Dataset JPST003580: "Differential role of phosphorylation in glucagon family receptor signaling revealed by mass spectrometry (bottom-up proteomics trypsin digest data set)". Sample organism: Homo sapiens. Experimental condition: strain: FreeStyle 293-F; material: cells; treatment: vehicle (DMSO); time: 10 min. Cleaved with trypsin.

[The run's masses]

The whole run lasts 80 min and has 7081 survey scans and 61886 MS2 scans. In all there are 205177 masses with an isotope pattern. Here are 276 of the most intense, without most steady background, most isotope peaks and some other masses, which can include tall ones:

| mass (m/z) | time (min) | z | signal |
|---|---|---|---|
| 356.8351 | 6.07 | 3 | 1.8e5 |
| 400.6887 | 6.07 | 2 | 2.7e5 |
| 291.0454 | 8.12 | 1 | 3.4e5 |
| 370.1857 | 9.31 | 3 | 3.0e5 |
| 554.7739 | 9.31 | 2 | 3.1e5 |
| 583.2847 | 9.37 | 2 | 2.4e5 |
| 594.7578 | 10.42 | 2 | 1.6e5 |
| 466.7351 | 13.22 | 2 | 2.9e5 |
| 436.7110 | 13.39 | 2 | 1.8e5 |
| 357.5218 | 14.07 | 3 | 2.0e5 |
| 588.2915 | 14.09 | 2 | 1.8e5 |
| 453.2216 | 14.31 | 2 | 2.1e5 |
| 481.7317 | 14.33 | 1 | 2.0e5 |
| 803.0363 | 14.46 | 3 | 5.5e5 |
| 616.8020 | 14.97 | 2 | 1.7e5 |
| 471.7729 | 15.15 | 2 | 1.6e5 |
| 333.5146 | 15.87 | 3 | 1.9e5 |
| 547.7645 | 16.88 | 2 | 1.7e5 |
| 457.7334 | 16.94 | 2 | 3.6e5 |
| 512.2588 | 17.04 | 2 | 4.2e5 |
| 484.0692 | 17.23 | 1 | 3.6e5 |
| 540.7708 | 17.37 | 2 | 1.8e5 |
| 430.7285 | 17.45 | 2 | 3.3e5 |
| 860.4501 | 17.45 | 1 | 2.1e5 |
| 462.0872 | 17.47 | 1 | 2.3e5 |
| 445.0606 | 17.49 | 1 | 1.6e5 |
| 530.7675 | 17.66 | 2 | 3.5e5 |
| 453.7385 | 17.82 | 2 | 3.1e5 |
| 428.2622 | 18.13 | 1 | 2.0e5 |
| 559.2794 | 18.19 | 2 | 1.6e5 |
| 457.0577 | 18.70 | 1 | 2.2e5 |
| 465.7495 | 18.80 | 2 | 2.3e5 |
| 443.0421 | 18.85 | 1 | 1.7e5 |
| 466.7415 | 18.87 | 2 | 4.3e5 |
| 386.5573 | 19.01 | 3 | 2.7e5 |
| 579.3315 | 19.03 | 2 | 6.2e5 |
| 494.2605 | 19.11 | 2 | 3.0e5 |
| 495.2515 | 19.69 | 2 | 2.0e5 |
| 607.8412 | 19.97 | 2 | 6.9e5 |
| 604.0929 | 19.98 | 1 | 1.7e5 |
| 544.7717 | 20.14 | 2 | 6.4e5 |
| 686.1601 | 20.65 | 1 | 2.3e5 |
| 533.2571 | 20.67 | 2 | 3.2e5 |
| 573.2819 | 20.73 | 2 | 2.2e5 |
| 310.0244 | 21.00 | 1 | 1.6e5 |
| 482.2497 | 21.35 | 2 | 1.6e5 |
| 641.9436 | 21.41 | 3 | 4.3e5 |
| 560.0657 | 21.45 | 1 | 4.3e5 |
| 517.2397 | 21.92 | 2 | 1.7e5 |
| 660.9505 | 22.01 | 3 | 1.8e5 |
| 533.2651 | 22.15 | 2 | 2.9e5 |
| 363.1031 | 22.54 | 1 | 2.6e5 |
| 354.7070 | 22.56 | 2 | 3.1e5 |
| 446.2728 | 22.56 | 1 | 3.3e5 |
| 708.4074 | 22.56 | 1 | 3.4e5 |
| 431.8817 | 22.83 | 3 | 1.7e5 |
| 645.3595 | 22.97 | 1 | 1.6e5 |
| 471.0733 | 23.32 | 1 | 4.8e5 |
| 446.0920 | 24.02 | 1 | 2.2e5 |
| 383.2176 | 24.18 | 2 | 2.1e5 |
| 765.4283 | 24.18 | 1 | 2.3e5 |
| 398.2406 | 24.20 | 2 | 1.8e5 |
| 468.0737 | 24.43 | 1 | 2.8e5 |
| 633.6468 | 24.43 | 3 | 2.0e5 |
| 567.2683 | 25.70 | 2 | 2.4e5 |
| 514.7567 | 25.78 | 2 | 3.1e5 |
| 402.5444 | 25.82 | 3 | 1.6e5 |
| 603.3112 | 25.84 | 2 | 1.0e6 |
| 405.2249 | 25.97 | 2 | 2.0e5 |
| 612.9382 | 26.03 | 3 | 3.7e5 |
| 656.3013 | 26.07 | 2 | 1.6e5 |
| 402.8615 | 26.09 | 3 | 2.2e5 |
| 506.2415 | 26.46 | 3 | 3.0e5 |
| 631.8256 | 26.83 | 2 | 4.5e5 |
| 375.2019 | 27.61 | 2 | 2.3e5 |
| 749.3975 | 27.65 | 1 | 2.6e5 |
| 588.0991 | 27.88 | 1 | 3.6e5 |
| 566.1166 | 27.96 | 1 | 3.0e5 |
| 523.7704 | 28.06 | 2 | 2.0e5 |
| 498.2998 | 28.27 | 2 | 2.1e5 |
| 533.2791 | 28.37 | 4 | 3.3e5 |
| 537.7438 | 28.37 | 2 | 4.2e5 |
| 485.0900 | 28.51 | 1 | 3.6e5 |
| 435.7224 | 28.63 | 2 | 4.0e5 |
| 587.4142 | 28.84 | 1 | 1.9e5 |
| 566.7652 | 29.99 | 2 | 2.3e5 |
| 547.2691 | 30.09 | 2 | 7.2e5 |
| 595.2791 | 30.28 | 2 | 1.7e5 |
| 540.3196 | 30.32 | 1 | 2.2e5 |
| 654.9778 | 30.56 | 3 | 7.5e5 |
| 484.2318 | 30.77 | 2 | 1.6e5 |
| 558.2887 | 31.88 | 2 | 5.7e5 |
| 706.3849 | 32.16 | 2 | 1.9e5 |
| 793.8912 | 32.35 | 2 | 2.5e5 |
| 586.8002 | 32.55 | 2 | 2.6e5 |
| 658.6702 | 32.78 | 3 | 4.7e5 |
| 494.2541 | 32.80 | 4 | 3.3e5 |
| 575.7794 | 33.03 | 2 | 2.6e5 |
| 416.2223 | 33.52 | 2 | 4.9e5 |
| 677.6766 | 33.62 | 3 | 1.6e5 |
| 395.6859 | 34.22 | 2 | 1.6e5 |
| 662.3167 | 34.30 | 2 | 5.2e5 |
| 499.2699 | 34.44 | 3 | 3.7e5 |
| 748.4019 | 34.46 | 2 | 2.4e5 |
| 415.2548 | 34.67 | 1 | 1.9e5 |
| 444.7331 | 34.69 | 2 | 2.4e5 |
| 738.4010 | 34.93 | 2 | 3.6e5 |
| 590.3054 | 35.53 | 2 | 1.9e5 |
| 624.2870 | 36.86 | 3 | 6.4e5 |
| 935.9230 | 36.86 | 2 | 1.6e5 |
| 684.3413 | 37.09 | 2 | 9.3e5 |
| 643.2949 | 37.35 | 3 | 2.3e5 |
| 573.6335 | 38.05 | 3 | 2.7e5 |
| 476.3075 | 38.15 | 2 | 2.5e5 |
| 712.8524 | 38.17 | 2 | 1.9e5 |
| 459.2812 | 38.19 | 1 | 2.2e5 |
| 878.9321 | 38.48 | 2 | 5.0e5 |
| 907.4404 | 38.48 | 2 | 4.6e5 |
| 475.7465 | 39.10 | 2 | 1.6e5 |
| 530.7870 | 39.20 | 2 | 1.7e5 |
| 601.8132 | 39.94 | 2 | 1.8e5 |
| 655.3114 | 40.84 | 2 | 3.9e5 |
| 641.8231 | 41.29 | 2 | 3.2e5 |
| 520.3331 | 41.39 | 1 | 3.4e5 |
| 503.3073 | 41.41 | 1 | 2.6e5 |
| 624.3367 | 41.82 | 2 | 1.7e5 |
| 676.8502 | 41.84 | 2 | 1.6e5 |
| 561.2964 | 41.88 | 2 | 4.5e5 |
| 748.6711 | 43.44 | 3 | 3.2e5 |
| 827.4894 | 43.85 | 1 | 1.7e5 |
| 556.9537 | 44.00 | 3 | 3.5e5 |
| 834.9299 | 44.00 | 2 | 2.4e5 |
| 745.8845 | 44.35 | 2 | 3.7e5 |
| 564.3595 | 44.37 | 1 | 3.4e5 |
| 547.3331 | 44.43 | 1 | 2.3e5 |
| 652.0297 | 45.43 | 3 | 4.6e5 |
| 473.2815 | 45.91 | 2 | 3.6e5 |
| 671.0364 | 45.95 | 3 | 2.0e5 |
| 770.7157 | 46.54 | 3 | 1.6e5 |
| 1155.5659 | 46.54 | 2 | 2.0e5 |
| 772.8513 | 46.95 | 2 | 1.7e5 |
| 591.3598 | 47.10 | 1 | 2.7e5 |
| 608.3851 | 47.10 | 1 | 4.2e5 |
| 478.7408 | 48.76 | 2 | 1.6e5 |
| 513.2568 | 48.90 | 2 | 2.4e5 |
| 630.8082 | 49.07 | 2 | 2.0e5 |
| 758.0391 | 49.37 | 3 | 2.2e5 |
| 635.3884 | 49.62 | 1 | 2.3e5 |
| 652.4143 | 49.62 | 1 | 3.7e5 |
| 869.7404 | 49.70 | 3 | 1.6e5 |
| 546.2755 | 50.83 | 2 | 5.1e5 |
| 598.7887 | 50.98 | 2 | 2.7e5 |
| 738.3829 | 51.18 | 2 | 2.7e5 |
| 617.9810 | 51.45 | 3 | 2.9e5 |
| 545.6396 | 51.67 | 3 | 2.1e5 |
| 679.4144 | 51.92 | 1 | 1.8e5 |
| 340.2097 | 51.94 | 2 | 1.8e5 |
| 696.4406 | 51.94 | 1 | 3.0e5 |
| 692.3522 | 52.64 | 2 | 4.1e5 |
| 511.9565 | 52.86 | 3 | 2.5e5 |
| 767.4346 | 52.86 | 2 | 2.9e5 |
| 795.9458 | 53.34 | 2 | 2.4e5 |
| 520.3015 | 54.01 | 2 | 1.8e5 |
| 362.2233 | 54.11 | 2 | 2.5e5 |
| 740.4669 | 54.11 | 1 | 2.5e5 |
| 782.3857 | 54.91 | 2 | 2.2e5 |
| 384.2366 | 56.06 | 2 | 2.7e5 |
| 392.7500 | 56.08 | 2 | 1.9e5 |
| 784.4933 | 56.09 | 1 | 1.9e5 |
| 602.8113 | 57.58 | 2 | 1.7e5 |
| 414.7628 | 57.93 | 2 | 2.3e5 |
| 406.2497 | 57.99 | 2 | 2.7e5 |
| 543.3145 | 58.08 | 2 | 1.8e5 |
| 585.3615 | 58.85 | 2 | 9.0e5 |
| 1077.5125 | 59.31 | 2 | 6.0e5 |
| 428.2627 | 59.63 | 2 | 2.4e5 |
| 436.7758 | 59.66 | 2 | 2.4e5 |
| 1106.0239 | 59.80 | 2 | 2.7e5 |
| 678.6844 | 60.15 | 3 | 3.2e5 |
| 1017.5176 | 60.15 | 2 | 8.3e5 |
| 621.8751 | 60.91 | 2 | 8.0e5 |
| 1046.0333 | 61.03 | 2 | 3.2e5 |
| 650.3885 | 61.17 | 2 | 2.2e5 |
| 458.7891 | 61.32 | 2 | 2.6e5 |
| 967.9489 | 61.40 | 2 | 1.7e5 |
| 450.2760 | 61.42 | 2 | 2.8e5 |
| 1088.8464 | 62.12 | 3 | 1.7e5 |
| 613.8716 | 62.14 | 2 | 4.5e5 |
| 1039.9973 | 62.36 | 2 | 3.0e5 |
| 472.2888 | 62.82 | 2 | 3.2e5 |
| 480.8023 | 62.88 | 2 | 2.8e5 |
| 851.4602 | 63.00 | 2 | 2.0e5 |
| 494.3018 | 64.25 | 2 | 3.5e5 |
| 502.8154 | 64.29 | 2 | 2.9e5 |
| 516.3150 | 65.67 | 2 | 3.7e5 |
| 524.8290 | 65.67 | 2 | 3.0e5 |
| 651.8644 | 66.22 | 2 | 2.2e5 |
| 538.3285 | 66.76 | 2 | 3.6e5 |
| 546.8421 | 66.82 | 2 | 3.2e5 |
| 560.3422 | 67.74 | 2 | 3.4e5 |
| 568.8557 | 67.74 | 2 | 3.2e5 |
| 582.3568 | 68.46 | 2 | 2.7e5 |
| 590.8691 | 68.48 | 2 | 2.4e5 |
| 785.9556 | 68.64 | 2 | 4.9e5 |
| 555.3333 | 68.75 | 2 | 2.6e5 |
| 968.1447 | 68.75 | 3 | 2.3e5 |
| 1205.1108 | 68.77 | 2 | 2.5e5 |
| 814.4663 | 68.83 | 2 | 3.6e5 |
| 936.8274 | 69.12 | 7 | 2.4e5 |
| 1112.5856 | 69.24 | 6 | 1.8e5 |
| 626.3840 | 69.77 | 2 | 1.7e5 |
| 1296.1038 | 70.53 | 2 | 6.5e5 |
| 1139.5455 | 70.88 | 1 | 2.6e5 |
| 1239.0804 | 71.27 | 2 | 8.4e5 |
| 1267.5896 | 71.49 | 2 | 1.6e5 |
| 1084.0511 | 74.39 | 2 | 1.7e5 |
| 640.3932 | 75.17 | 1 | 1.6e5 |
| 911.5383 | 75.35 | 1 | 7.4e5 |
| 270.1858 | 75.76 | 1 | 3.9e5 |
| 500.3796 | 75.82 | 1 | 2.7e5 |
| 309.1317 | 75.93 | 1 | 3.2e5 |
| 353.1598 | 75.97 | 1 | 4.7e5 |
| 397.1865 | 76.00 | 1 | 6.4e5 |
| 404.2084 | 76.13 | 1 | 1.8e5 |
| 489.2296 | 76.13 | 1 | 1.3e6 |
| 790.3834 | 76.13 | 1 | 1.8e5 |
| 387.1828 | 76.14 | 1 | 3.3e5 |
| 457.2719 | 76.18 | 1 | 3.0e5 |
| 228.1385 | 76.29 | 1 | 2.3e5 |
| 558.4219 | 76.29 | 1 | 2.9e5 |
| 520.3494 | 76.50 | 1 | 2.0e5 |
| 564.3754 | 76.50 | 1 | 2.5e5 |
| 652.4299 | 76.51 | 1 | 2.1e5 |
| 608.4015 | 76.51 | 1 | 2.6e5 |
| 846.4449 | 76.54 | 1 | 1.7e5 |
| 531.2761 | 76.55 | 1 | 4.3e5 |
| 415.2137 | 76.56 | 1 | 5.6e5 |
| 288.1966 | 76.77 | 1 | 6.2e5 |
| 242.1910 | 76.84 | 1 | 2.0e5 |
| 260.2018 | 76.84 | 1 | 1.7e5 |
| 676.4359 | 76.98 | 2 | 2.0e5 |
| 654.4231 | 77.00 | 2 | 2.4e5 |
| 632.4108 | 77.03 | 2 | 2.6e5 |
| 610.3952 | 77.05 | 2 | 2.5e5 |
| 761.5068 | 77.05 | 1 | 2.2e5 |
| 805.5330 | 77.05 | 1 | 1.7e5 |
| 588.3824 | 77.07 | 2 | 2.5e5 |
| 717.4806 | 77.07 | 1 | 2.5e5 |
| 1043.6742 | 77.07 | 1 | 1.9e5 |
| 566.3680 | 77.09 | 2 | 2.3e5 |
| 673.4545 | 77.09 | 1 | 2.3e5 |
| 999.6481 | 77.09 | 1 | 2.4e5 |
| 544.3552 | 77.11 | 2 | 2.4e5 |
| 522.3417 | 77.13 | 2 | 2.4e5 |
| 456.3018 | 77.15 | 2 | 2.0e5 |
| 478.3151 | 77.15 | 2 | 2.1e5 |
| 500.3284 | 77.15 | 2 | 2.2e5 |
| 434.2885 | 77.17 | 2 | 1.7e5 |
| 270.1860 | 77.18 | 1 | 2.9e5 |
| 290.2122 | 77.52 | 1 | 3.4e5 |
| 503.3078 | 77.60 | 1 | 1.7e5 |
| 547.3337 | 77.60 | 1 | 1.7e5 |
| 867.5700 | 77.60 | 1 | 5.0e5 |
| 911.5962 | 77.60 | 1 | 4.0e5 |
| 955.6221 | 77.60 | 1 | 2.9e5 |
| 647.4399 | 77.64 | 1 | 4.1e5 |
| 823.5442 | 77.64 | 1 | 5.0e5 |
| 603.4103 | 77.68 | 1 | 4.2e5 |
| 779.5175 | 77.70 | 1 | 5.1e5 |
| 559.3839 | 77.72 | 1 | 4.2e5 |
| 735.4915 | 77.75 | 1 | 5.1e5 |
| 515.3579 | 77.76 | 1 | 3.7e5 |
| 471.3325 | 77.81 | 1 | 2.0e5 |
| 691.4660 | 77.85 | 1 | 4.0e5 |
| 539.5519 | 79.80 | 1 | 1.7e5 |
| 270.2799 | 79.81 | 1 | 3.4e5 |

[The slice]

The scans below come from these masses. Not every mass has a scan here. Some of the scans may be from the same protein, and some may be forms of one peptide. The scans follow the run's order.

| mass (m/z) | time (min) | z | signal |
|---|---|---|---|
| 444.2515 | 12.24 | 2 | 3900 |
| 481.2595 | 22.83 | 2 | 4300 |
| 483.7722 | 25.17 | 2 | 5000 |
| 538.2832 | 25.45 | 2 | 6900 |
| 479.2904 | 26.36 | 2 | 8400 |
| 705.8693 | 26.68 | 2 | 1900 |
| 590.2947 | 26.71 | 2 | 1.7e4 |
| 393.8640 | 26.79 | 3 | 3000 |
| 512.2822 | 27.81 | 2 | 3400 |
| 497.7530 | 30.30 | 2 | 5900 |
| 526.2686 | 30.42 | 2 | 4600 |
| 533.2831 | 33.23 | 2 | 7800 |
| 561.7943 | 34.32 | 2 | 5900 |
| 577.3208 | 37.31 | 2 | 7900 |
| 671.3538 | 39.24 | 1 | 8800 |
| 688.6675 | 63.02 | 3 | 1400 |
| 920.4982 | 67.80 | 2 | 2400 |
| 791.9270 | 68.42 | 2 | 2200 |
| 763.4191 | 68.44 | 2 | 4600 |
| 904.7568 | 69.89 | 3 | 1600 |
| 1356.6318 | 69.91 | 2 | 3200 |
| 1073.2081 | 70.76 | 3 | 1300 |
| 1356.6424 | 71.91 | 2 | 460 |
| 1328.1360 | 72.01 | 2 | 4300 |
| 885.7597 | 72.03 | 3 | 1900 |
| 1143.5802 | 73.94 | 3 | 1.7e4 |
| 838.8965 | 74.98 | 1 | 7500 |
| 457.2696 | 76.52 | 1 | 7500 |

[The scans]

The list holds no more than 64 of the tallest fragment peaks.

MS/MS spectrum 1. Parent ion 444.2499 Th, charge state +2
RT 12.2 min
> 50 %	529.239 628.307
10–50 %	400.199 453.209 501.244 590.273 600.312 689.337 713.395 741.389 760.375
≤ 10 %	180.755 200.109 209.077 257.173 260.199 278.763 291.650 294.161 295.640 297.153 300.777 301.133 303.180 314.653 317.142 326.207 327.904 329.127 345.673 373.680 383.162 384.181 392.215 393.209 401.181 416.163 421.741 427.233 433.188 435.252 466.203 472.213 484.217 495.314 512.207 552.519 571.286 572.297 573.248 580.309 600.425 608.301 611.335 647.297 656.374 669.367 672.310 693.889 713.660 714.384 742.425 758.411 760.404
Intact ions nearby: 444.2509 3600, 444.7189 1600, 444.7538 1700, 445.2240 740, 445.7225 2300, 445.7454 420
Fragment ions: none made
Leading candidate: none found

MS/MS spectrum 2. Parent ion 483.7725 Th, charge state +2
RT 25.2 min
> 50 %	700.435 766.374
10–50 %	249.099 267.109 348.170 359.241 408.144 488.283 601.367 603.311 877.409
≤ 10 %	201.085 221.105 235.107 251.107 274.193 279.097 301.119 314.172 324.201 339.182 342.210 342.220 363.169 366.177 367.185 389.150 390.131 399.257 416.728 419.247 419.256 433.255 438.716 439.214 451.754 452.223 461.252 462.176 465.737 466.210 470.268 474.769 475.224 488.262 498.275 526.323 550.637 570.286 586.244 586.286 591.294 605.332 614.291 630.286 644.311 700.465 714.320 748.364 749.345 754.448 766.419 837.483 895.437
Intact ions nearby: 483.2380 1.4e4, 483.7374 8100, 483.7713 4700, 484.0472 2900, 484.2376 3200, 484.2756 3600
Fragment ions: y3 359.241, y4 488.283, y5 601.367, y6 700.435, y7++ 419.247, b2 267.109, b3 366.177, y3-NH3 342.210, y4-H2O 470.268, b2-H2O 249.099, b3-H2O 348.170, b4-H2O 461.252, precursor-H2O++ 474.769, EA internal 201.085, IEA internal 314.172
Leading candidate: EHVIEALR
Confidence: very high
Source protein: Ribosomal protein uL16-like (RPL10L, Q96L21) (or a close relative)

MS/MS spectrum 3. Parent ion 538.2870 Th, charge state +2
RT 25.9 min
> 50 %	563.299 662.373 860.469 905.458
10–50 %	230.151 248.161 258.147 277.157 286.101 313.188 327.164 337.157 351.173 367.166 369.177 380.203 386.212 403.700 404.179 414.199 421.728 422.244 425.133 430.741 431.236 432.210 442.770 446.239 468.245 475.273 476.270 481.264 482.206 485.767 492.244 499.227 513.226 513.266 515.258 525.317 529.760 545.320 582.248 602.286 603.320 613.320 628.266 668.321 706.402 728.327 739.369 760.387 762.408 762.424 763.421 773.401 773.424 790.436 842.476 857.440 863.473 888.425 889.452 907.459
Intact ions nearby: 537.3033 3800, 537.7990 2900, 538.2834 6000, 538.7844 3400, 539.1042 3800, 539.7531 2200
Fragment ions: y4 476.270, y5 563.299, y6 662.373, y7 790.436, y8 905.458, b3 414.199, b4 513.266, y7-NH3 773.401, y8-NH3 888.425, a2 258.147
Leading candidate: (cam)-LDQVSSEIK
Confidence: high
Source protein: Very-long-chain 3-oxoacyl-CoA reductase (HSD17B12, Q53GQ0)

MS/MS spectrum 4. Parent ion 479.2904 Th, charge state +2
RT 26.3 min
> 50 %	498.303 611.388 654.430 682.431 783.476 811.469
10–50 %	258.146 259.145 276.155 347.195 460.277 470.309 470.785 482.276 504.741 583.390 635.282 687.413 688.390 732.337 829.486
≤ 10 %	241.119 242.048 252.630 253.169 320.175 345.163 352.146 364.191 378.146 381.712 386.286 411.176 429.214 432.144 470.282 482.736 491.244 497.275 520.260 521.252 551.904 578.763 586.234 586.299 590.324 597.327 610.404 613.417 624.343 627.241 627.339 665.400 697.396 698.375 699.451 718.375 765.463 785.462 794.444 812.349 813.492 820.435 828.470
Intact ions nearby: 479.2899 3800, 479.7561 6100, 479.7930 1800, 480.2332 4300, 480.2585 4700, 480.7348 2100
Fragment ions: y2 276.155, y3 347.195, y4 460.277, y6 688.390, b4 498.303, b5 611.388, b6 682.431, b7 811.469, y2-H2O 258.146, b2-NH3 253.169, b6-NH3 665.400, b7-NH3 794.444, a4 470.309, a5 583.390, a6 654.430, a7 783.476, precursor-H2O++ 470.282, precursor-NH3++ 470.785
Leading candidate: LRVELAEK
Confidence: very high
Source protein: Myosin-10 (MYH10, P35580)

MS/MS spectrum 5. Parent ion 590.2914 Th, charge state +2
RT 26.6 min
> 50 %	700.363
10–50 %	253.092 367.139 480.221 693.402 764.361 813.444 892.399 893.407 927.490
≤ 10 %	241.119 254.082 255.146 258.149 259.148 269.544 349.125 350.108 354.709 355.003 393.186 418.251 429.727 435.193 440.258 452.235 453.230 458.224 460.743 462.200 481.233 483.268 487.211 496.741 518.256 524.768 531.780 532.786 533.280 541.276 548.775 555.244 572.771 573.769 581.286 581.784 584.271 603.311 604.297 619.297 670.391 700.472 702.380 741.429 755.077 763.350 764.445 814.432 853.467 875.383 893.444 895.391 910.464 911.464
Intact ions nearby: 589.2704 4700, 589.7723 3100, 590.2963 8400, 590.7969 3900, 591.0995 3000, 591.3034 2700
Fragment ions: y5 603.311, y6 700.363, y7 813.444, y8 927.490, y9++ 532.786, b2 253.092, b3 367.139, b4 480.221, b7 763.350, y8-NH3 910.464, b3-H2O 349.125, b3-NH3 350.108, precursor-H2O++ 581.286, precursor-NH3++ 581.784
Leading candidate: DHNIPGELER
Confidence: very high
Source protein: Myosin-10 (MYH10, P35580)

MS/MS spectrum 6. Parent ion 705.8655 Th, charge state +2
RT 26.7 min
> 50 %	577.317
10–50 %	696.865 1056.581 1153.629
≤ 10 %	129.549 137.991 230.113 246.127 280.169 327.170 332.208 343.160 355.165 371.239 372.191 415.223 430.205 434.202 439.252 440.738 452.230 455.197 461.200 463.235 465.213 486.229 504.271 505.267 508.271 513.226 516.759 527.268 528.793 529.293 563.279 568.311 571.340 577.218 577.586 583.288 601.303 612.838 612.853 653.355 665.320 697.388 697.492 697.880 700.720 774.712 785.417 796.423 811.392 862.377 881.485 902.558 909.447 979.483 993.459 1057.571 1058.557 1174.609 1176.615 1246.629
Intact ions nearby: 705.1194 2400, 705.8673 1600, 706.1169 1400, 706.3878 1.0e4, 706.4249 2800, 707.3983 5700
Fragment ions: y5 571.340, y9 1056.581, y9++ 528.793, y10 1153.629, y10++ 577.317, y11++ 612.838, b3 355.165, b10++ 583.288, y10-H2O++ 568.311, b4-H2O 434.202, b11-H2O 1246.629, a2 230.113, a3 327.170, precursor-H2O++ 696.865, PPME internal 455.197, y9++ iso1 529.293
Leading candidate: (cam)-EAPPMEKPEVVK
Confidence: very low
Source protein: Small ribosomal subunit protein uS19 (RPS15, P62841), if the peptide is right

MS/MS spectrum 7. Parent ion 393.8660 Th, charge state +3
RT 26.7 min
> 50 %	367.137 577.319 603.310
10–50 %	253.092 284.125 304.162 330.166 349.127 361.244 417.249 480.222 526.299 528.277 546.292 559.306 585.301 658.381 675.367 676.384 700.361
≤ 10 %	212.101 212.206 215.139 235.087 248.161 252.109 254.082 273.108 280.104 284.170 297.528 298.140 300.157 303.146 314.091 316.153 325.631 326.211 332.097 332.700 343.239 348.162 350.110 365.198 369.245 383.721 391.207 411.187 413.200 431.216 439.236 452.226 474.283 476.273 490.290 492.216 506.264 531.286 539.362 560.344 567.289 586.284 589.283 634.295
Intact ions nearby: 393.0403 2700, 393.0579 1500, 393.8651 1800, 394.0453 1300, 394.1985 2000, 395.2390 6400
The same neutral mass as scan 5, at another charge and at about the same time. The peaks in common include scan 5's b2, b3, b4, y5 and y6.
Fragment ions: y2 304.162, y3 417.249, y4 546.292, y5 603.310, y6 700.361, b2 253.092, b3 367.137, b4 480.222, b6 634.295, y4-H2O 528.277, y5-H2O 585.301, y5-NH3 586.284, b2-H2O 235.087, b3-H2O 349.127, b3-NH3 350.110, a4 452.226, HN internal 252.109, PGE internal 284.125, GEL internal 300.157
Leading candidate: DHNIPGELER
Confidence: very high
Source protein: Myosin-10 (MYH10, P35580)

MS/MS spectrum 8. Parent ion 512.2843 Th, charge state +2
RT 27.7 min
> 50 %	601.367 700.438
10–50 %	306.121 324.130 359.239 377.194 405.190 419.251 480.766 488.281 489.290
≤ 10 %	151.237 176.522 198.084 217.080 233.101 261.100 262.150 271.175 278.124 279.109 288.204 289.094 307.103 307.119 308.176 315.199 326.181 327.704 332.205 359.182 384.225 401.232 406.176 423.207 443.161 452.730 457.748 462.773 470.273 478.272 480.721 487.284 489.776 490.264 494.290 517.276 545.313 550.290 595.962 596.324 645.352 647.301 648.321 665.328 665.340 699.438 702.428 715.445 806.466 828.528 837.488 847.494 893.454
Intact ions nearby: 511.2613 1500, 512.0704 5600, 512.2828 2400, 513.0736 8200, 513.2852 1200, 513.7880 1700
Relative to scan 2, the neutral mass is about 57.02 Da heavier. The peaks in common include scan 2's y3, y4, y5, y6 and y7++. Moved by the same mass: that scan's b2 to 324.130.
Fragment ions: y2 288.204, y3 359.239, y4 488.281, y5 601.367, y6 700.438, y7 837.488, y7++ 419.251, b2 324.130, b5 665.328, y2-NH3 271.175, y4-H2O 470.273, b2-H2O 306.121, b3-H2O 405.190
Leading candidate: (cam)-EHVIEALR
Confidence: moderate
Other contenders: E(cam)HVIEALR (very low)
The doubt is over which residue is modified.
Source protein: Ribosomal protein uL16-like (RPL10L, Q96L21) (or a close relative)

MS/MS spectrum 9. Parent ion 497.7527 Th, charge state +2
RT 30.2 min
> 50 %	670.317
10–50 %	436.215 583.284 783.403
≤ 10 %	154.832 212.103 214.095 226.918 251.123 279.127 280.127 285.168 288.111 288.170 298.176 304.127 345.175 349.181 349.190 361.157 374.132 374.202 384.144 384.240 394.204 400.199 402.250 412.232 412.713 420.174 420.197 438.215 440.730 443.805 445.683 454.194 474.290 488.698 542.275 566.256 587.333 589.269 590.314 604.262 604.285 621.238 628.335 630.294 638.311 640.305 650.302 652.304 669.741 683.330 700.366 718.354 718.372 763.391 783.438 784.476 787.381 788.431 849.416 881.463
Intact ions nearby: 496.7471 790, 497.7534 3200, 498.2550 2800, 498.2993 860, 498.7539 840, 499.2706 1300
Fragment ions: y3 349.181, y4 436.215, y5 583.284, y6 670.317, y7 783.403, y8++ 440.730, b3 212.103, y5-NH3 566.256, y6-H2O 652.304, PIS internal 298.176
Leading candidate: GGPISFSSSR
Confidence: very high
Source protein: Myosin-10 (MYH10, P35580)

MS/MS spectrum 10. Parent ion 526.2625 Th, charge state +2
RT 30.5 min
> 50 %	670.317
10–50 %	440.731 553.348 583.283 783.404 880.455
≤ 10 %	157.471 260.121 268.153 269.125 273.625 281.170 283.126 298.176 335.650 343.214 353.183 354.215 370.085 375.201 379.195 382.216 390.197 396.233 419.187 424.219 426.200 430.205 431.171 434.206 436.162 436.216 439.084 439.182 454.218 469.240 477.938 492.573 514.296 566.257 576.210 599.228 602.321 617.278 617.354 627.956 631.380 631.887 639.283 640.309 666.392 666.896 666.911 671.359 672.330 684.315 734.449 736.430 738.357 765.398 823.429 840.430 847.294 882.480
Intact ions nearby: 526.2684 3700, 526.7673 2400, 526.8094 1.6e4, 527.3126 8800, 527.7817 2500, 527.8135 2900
Relative to scan 9, the neutral mass is about 57.02 Da heavier. The peaks in common include that scan's y4, y5, y6, y7 and y8++. Moved by the same mass: scan 9's b3 to 269.125.
Fragment ions: y4 436.216, y5 583.283, y6 670.317, y7 783.404, y8 880.455, y8++ 440.731, b3 269.125, b5 469.240, y4-NH3 419.187, y5-NH3 566.257, y7-H2O 765.398, PIS internal 298.176
Leading candidate: (cam)-GGPISFSSSR
Confidence: moderate
Source protein: Myosin-10 (MYH10, P35580), if the peptide is right

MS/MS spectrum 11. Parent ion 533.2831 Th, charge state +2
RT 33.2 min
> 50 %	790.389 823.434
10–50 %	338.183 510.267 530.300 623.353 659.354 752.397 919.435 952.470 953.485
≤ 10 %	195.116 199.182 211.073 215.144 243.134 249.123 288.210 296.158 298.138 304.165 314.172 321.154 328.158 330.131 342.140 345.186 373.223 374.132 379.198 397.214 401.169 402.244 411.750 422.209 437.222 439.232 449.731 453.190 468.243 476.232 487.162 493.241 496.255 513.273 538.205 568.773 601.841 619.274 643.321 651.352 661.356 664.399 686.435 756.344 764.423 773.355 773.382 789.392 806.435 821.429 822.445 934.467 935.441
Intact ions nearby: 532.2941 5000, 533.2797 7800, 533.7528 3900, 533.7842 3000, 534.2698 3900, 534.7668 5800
Fragment ions: y2 338.183, y3 439.232, y4 510.267, y5 623.353, y6 752.397, y7 823.434, y8 952.470, b2 243.134, b3 314.172, y2-NH3 321.154, y3-NH3 422.209, y4-NH3 493.241, y8-H2O 934.467, y8-NH3 935.441, b3-H2O 296.158, EAE internal 330.131
Leading candidate: LEAEIATYR
Confidence: very high
Source protein: Keratin, type I cytoskeletal 18 (KRT18, P05783) (or a close relative)

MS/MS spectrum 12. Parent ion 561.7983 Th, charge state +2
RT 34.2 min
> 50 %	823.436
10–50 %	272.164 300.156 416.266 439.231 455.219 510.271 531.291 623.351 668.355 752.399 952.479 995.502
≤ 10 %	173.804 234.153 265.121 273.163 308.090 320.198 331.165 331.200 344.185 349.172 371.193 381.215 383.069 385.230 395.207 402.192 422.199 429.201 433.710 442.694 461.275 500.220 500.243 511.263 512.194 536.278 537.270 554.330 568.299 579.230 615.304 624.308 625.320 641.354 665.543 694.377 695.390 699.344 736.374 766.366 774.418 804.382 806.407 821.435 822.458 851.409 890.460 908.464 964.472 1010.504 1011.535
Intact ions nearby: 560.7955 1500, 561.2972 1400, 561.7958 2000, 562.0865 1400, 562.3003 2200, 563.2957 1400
Against scan 11, this peptide measures about 57.03 Da heavier. Recurring here: that scan's y3, y4, y5, y6, y7 and y8. Shifted by that mass: scan 11's b2 to 300.156, b3 to 371.193.
Fragment ions: y3 439.231, y4 510.271, y5 623.351, y6 752.399, y7 823.436, y8 952.479, b2 300.156, b3 371.193, b4 500.243, y7-NH3 806.407, a2 272.164, TY internal 265.121
Leading candidate: (cam)-LEAEIATYR
Confidence: high
Source protein: Keratin, type I cytoskeletal 18 (KRT18, P05783) (or a close relative)

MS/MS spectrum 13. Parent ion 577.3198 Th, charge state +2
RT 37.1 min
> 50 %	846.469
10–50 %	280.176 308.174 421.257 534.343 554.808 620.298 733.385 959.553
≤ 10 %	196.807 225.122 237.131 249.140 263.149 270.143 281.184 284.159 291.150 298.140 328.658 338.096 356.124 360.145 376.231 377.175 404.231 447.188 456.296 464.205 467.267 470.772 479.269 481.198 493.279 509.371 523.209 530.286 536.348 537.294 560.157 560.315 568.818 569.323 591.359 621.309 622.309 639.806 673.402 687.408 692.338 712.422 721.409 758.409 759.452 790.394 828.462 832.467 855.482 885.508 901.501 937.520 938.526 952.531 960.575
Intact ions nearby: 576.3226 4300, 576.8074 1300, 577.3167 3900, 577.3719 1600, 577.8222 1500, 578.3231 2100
Fragment ions: y3 377.175, y4 464.205, y6 620.298, y7 733.385, y8 846.469, y9 959.553, b2 308.174, b3 421.257, b4 534.343, b5 591.359, y3-NH3 360.145, y4-NH3 447.188, y8-H2O 828.462, b7-H2O 759.452, a2 280.176, precursor-NH3++ 568.818, precursor-NH3++ iso1 569.323
Leading candidate: (cam)-HLLIGVSSDR
Confidence: low
Other contenders: H(cam)LLIGVSSDR (low)
The doubt is over which residue is modified.
Source protein: ATP synthase F(1) complex subunit gamma, mitochondrial (ATP5F1C, P36542)

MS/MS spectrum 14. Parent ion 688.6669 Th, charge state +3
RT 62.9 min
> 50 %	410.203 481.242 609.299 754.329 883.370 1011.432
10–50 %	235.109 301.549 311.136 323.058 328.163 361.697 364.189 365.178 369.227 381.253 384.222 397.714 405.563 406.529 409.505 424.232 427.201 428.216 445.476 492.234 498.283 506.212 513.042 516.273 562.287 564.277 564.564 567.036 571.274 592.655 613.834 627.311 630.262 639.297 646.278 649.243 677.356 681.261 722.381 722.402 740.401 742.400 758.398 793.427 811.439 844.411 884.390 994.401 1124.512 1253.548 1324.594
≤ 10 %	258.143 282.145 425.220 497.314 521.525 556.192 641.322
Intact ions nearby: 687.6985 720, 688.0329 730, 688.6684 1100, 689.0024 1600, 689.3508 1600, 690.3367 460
Fragment ions: y4 492.234, y5 639.297, y6 754.329, y7 883.370, y8 1011.432, y8++ 506.212, y9 1124.512, y10 1253.548, y11 1324.594, b3 428.216, b5 627.311, b6 740.401, b7 811.439, y2-H2O 258.143, y8-NH3 994.401, b2-H2O 282.145, b3-H2O 410.203, b4-H2O 481.242, b5-H2O 609.299, b6-H2O 722.381, b7-H2O 793.427, QAQ internal 328.163, AQIA internal 384.222
Leading candidate: E(cam)LQAQIAELQEDFESEK
Confidence: very low
Other contenders: (cam)-ELQAQIAELQEDFESEK (very low)
The doubt is over which residue is modified.
Source protein: Myosin-10 (MYH10, P35580), if the peptide is right

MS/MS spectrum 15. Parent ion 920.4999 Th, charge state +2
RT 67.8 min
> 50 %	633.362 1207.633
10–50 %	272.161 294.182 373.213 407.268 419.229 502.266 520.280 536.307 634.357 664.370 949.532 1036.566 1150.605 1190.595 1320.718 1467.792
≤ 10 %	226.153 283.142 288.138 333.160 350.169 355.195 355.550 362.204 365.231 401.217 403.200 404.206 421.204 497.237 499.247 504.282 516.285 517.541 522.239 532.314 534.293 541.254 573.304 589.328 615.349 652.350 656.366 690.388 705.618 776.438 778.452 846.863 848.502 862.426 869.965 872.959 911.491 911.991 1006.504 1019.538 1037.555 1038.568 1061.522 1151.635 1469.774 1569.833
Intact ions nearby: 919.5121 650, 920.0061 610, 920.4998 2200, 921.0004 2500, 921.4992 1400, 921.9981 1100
Fragment ions: y3 373.213, y4 520.280, y5 633.362, b9 1207.633, b10 1320.718, b11 1467.792, y3-H2O 355.195, y4-H2O 502.266, y5-H2O 615.349, y9-H2O 1151.635, b10-NH3++ 652.350, precursor-H2O++ 911.491, precursor-NH3++ 911.991
Leading candidate: WDKLKLFFELFPEK
Confidence: low
Source protein: Ubiquitin carboxyl-terminal hydrolase 26 (USP26, Q9BXU7), if the peptide is right

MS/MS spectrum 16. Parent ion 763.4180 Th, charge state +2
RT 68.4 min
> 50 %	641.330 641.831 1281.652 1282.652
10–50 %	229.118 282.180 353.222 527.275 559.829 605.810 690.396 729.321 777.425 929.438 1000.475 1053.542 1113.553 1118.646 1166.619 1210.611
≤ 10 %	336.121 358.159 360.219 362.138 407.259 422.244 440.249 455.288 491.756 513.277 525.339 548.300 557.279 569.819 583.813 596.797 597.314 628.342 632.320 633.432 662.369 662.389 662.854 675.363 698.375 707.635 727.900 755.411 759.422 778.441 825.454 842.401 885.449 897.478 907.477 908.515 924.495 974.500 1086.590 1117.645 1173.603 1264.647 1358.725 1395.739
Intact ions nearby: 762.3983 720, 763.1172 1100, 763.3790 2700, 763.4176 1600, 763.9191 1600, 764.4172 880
Fragment ions: y3 360.219, y9 1086.590, y10 1173.603, y13++ 727.900, b3 282.180, b4 353.222, b5 440.249, b7 690.396, b8 777.425, b9 924.495, b10 1053.542, b10++ 527.275, b11 1166.619, b11++ 583.813, b12 1281.652, b12++ 641.330, y4-H2O 455.288, b5-H2O 422.244, b8-H2O 759.422, b12-H2O++ 632.320, ELD internal 358.159, b12++ iso1 641.831, b12 iso1 1282.652
Leading candidate: APIASIHSFELDLL
Confidence: very high
Source protein: Protein AF1q (MLLT11, Q13015)

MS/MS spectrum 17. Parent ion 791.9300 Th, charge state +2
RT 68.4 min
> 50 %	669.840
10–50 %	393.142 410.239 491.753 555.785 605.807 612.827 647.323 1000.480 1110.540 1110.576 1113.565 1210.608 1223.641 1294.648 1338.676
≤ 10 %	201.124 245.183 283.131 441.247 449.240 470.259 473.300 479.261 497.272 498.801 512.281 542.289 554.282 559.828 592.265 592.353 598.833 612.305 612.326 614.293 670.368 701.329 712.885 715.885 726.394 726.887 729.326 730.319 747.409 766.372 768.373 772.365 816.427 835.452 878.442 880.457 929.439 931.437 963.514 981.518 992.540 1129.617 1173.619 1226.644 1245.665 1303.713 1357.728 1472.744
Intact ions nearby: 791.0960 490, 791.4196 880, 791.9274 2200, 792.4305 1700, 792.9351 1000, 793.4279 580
Compared with scan 16, the neutral mass is about 57.02 Da heavier. The peaks in common include that scan's y10. Moved by the same mass, divided by the ion's charge: scan 16's b4 to 410.239, b5 to 497.272, b7 to 747.409, b9 to 981.518, b10++ to 555.785.
Fragment ions: y2 245.183, y4 473.300, y10 1173.619, y12 1357.728, b4 410.239, b5 497.272, b7 747.409, b9 981.518, b10 1110.540, b10++ 555.785, b11 1223.641, b11++ 612.326, b12 1338.676, b12++ 669.840, b13++ 726.394, y11-H2O 1226.644, y12-H2O++ 670.368, b5-H2O 479.261, b6-H2O 592.353, b8-H2O 816.427, b9-H2O 963.514, SI internal 201.124, b11++ iso1 612.827
Leading candidate: (cam)-APIASIHSFELDLL
Confidence: moderate
Source protein: Protein AF1q (MLLT11, Q13015), if the peptide is right

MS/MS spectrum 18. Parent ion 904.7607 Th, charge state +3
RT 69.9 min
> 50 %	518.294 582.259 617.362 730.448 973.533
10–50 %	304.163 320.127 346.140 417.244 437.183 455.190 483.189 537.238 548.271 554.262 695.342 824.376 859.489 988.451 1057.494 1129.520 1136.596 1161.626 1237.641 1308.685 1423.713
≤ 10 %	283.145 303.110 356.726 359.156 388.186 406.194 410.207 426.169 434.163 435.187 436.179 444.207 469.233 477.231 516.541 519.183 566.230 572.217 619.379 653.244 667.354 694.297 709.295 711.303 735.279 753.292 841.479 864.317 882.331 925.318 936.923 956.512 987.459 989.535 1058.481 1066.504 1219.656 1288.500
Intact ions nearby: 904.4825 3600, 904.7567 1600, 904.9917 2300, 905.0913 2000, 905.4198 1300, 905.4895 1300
Fragment ions: y2 304.163, y3 417.244, y4 518.294, y5 617.362, y6 730.448, y7 859.489, y8 973.533, y9 1136.596, y10 1237.641, y11 1308.685, y12 1423.713, b3 320.127, b4 483.189, b5 582.259, b6 695.342, b7 824.376, b8 987.459, b9 1058.481, b10 1129.520, y6-H2O++ 356.726, y7-H2O 841.479, y8-NH3 956.512, y18-NH3++ 1057.494, a4 455.190, a5 554.262, FYV internal 410.207, DFY internal 426.169, EYAA internal 435.187
Leading candidate: GDFYVIEYAAC(cam)DATYNEIVTLER
Confidence: very high
Source protein: RNA-binding protein FXR2 (FXR2, P51116)

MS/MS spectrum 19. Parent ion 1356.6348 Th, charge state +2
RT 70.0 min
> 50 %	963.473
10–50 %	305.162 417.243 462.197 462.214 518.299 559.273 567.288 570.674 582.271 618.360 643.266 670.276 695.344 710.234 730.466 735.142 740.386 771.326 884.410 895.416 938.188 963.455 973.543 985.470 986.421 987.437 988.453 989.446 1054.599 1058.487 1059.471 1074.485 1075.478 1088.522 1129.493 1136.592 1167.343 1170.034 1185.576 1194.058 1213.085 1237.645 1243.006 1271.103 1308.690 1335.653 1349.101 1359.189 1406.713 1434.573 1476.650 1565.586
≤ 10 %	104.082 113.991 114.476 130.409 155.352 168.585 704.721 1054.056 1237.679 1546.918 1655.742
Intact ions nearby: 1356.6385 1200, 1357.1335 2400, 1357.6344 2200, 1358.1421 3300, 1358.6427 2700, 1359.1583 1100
The same neutral mass as scan 18, at another charge and at about the same time. The peaks in common include scan 18's b8, b9, y3, y4, y8, y9, y10 and y11.
Fragment ions: y3 417.243, y4 518.299, y8 973.543, y9 1136.592, y10 1237.645, y11 1308.690, b6 695.344, b8 987.437, b9 1058.487
Leading candidate: GDFYVIEYAAC(cam)DATYNEIVTLER
Confidence: high
Source protein: RNA-binding protein FXR2 (FXR2, P51116)

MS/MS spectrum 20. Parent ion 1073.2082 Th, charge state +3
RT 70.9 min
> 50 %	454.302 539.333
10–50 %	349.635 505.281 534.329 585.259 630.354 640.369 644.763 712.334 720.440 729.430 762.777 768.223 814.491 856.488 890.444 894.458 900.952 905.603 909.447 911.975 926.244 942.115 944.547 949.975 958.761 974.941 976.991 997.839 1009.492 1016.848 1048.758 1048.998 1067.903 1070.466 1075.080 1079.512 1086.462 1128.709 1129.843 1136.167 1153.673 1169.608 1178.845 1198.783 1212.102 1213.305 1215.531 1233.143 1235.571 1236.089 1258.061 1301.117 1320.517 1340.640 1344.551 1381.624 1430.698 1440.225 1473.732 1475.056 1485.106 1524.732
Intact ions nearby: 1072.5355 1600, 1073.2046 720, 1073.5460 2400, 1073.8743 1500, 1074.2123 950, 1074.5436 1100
Fragment ions: y5 539.333, y6 640.369, y17++ 1048.998, y20++ 1235.571, b4 454.302, b24++ 1473.732, y23-NH3++ 1430.698, b15-NH3++ 949.975
Leading candidate: (cam)-LGLLFFPYLHQDWEVQYQQDTPVAPR
Confidence: low
Source protein: Protein YIF1B (YIF1B, Q5BJH7), if the peptide is right

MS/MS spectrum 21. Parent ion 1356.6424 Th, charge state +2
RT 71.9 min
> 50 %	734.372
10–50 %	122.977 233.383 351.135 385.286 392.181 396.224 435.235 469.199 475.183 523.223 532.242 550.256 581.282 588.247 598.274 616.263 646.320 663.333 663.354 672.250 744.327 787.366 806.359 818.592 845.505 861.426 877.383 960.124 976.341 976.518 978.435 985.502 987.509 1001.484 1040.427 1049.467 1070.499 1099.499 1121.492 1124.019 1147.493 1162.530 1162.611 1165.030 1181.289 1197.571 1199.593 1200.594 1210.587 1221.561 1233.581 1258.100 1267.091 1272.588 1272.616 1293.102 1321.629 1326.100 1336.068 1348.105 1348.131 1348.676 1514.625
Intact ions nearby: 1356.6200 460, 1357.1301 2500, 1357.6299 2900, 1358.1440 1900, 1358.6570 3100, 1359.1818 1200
Fragment ions: y6 646.320, y7 806.359, y8 877.383, y9 978.435, y10 1049.467, y11 1162.530, y12 1233.581, b4 550.256, b5 663.333, b6 734.372, b10 1321.629, y13-H2O 1272.588, b4-H2O 532.242, precursor-NH3++ 1348.131, IYD internal 392.181
Leading candidate: (cam)-TIYDIAWC(cam)QLTGALATAC(cam)GDDAIR
Confidence: low
Source protein: Probable cytosolic iron-sulfur protein assembly protein CIAO1 (CIAO1, O76071), if the peptide is right

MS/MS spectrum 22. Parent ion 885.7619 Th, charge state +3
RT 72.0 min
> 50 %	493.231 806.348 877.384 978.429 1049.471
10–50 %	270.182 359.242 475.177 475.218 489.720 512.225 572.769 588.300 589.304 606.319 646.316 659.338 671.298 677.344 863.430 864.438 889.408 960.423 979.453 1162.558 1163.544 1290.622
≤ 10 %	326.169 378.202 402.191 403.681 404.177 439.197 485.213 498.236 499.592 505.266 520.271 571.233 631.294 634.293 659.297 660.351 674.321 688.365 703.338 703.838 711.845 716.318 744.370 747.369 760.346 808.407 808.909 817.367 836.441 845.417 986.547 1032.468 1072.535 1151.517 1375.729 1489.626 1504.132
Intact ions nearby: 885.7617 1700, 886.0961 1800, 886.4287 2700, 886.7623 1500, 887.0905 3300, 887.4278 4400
Fragment ions: y3 359.242, y5 589.304, y6 646.316, y7 806.348, y7++ 403.681, y8 877.384, y8++ 439.197, y9 978.429, y9++ 489.720, y10 1049.471, y11 1162.558, y13 1290.622, b3 378.202, b4 493.231, b5 606.319, b6 677.344, b7 863.430, b9 1151.517, y9-H2O 960.423, y11-H2O++ 572.769, y15-NH3++ 744.370, b4-H2O 475.218, b5-H2O 588.300, b6-H2O 659.338, b7-H2O 845.417, WC(cam)Q internal 475.177, IYDI internal 505.266
Leading candidate: TIYDIAWC(cam)QLTGALATAC(cam)GDDAIR
Confidence: very high
Source protein: Probable cytosolic iron-sulfur protein assembly protein CIAO1 (CIAO1, O76071)

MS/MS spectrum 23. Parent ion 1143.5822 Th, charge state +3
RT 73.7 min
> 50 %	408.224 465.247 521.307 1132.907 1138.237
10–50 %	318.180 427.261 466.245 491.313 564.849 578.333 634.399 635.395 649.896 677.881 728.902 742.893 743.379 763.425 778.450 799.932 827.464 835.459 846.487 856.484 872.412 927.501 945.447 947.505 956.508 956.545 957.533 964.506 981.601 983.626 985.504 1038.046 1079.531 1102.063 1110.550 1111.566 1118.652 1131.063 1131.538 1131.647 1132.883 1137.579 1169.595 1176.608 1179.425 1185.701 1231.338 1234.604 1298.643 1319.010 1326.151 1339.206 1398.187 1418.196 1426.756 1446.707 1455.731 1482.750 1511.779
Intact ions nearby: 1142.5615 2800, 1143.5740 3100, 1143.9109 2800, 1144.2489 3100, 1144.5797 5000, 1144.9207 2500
Fragment ions: y3 408.224, y4 521.307, y5 634.399, y7 778.450, y8 964.506, y9 1079.531, y16++ 945.447, b7 743.379, b14 1426.756, b18++ 927.501, b21++ 1102.063, b24++ 1326.151, b26++ 1398.187, b19-NH3++ 947.505, precursor-H2O+++ 1137.579
Leading candidate: KPPTFGDASVIALELLNSGYEFDE(cam)GSIIFNK
Confidence: very low
Source protein: ATP synthase F(1) complex subunit gamma, mitochondrial (ATP5F1C, P36542), if the peptide is right

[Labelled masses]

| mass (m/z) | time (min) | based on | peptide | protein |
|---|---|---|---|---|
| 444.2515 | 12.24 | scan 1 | unknown | - |
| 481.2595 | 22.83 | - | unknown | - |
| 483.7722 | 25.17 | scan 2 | EHVIEALR | RPL10L (or a close relative) |
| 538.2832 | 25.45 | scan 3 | (cam)-LDQVSSEIK | HSD17B12 |
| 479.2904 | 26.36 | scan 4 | LRVELAEK | MYH10 |
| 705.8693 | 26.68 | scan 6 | (cam)-EAPPMEKPEVVK (only a guess) | RPS15, if the peptide is right |
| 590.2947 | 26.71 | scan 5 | DHNIPGELER | MYH10 |
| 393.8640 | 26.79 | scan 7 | DHNIPGELER | MYH10 |
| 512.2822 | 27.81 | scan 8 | (cam)-EHVIEALR (site uncertain) | RPL10L (or a close relative) |
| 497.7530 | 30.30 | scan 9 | GGPISFSSSR | MYH10 |
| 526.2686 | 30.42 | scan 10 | (cam)-GGPISFSSSR (uncertain) | MYH10, if the peptide is right |
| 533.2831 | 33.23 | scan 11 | LEAEIATYR | KRT18 (or a close relative) |
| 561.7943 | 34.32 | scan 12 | (cam)-LEAEIATYR | KRT18 (or a close relative) |
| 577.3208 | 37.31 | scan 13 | (cam)-HLLIGVSSDR (site uncertain) | ATP5F1C |
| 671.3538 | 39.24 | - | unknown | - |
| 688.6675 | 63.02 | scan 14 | E(cam)LQAQIAELQEDFESEK (only a guess) | MYH10, if the peptide is right |
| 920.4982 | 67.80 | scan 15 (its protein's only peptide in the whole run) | WDKLKLFFELFPEK (only a guess) | USP26, if the peptide is right (rests on one peptide) |
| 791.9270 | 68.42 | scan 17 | (cam)-APIASIHSFELDLL (uncertain) | MLLT11, if the peptide is right |
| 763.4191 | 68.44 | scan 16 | APIASIHSFELDLL | MLLT11 |
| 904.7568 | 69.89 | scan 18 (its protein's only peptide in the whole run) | GDFYVIEYAAC(cam)DATYNEIVTLER | FXR2 (rests on one peptide) |
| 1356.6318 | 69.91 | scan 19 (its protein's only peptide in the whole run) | GDFYVIEYAAC(cam)DATYNEIVTLER | FXR2 (rests on one peptide) |
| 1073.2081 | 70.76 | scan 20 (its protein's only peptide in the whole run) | (cam)-LGLLFFPYLHQDWEVQYQQDTPVAPR (only a guess) | YIF1B, if the peptide is right (rests on one peptide) |
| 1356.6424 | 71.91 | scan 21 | (cam)-TIYDIAWC(cam)QLTGALATAC(cam)GDDAIR (only a guess) | CIAO1, if the peptide is right |
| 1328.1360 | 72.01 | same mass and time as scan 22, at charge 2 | TIYDIAWC(cam)QLTGALATAC(cam)GDDAIR | CIAO1 |
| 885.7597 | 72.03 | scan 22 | TIYDIAWC(cam)QLTGALATAC(cam)GDDAIR | CIAO1 |
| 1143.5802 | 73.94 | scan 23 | KPPTFGDASVIALELLNSGYEFDE(cam)GSIIFNK (only a guess) | ATP5F1C, if the peptide is right |
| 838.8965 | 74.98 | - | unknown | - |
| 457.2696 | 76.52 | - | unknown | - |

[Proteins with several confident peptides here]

- Scans 4, 5, 7 and 9: 3 peptides of Myosin-10 (MYH10, P35580). These scans cover residues 207-216, 1274-1281 and 1931-1940 of its 1976 residues. Scans 10 and 14 may belong here too.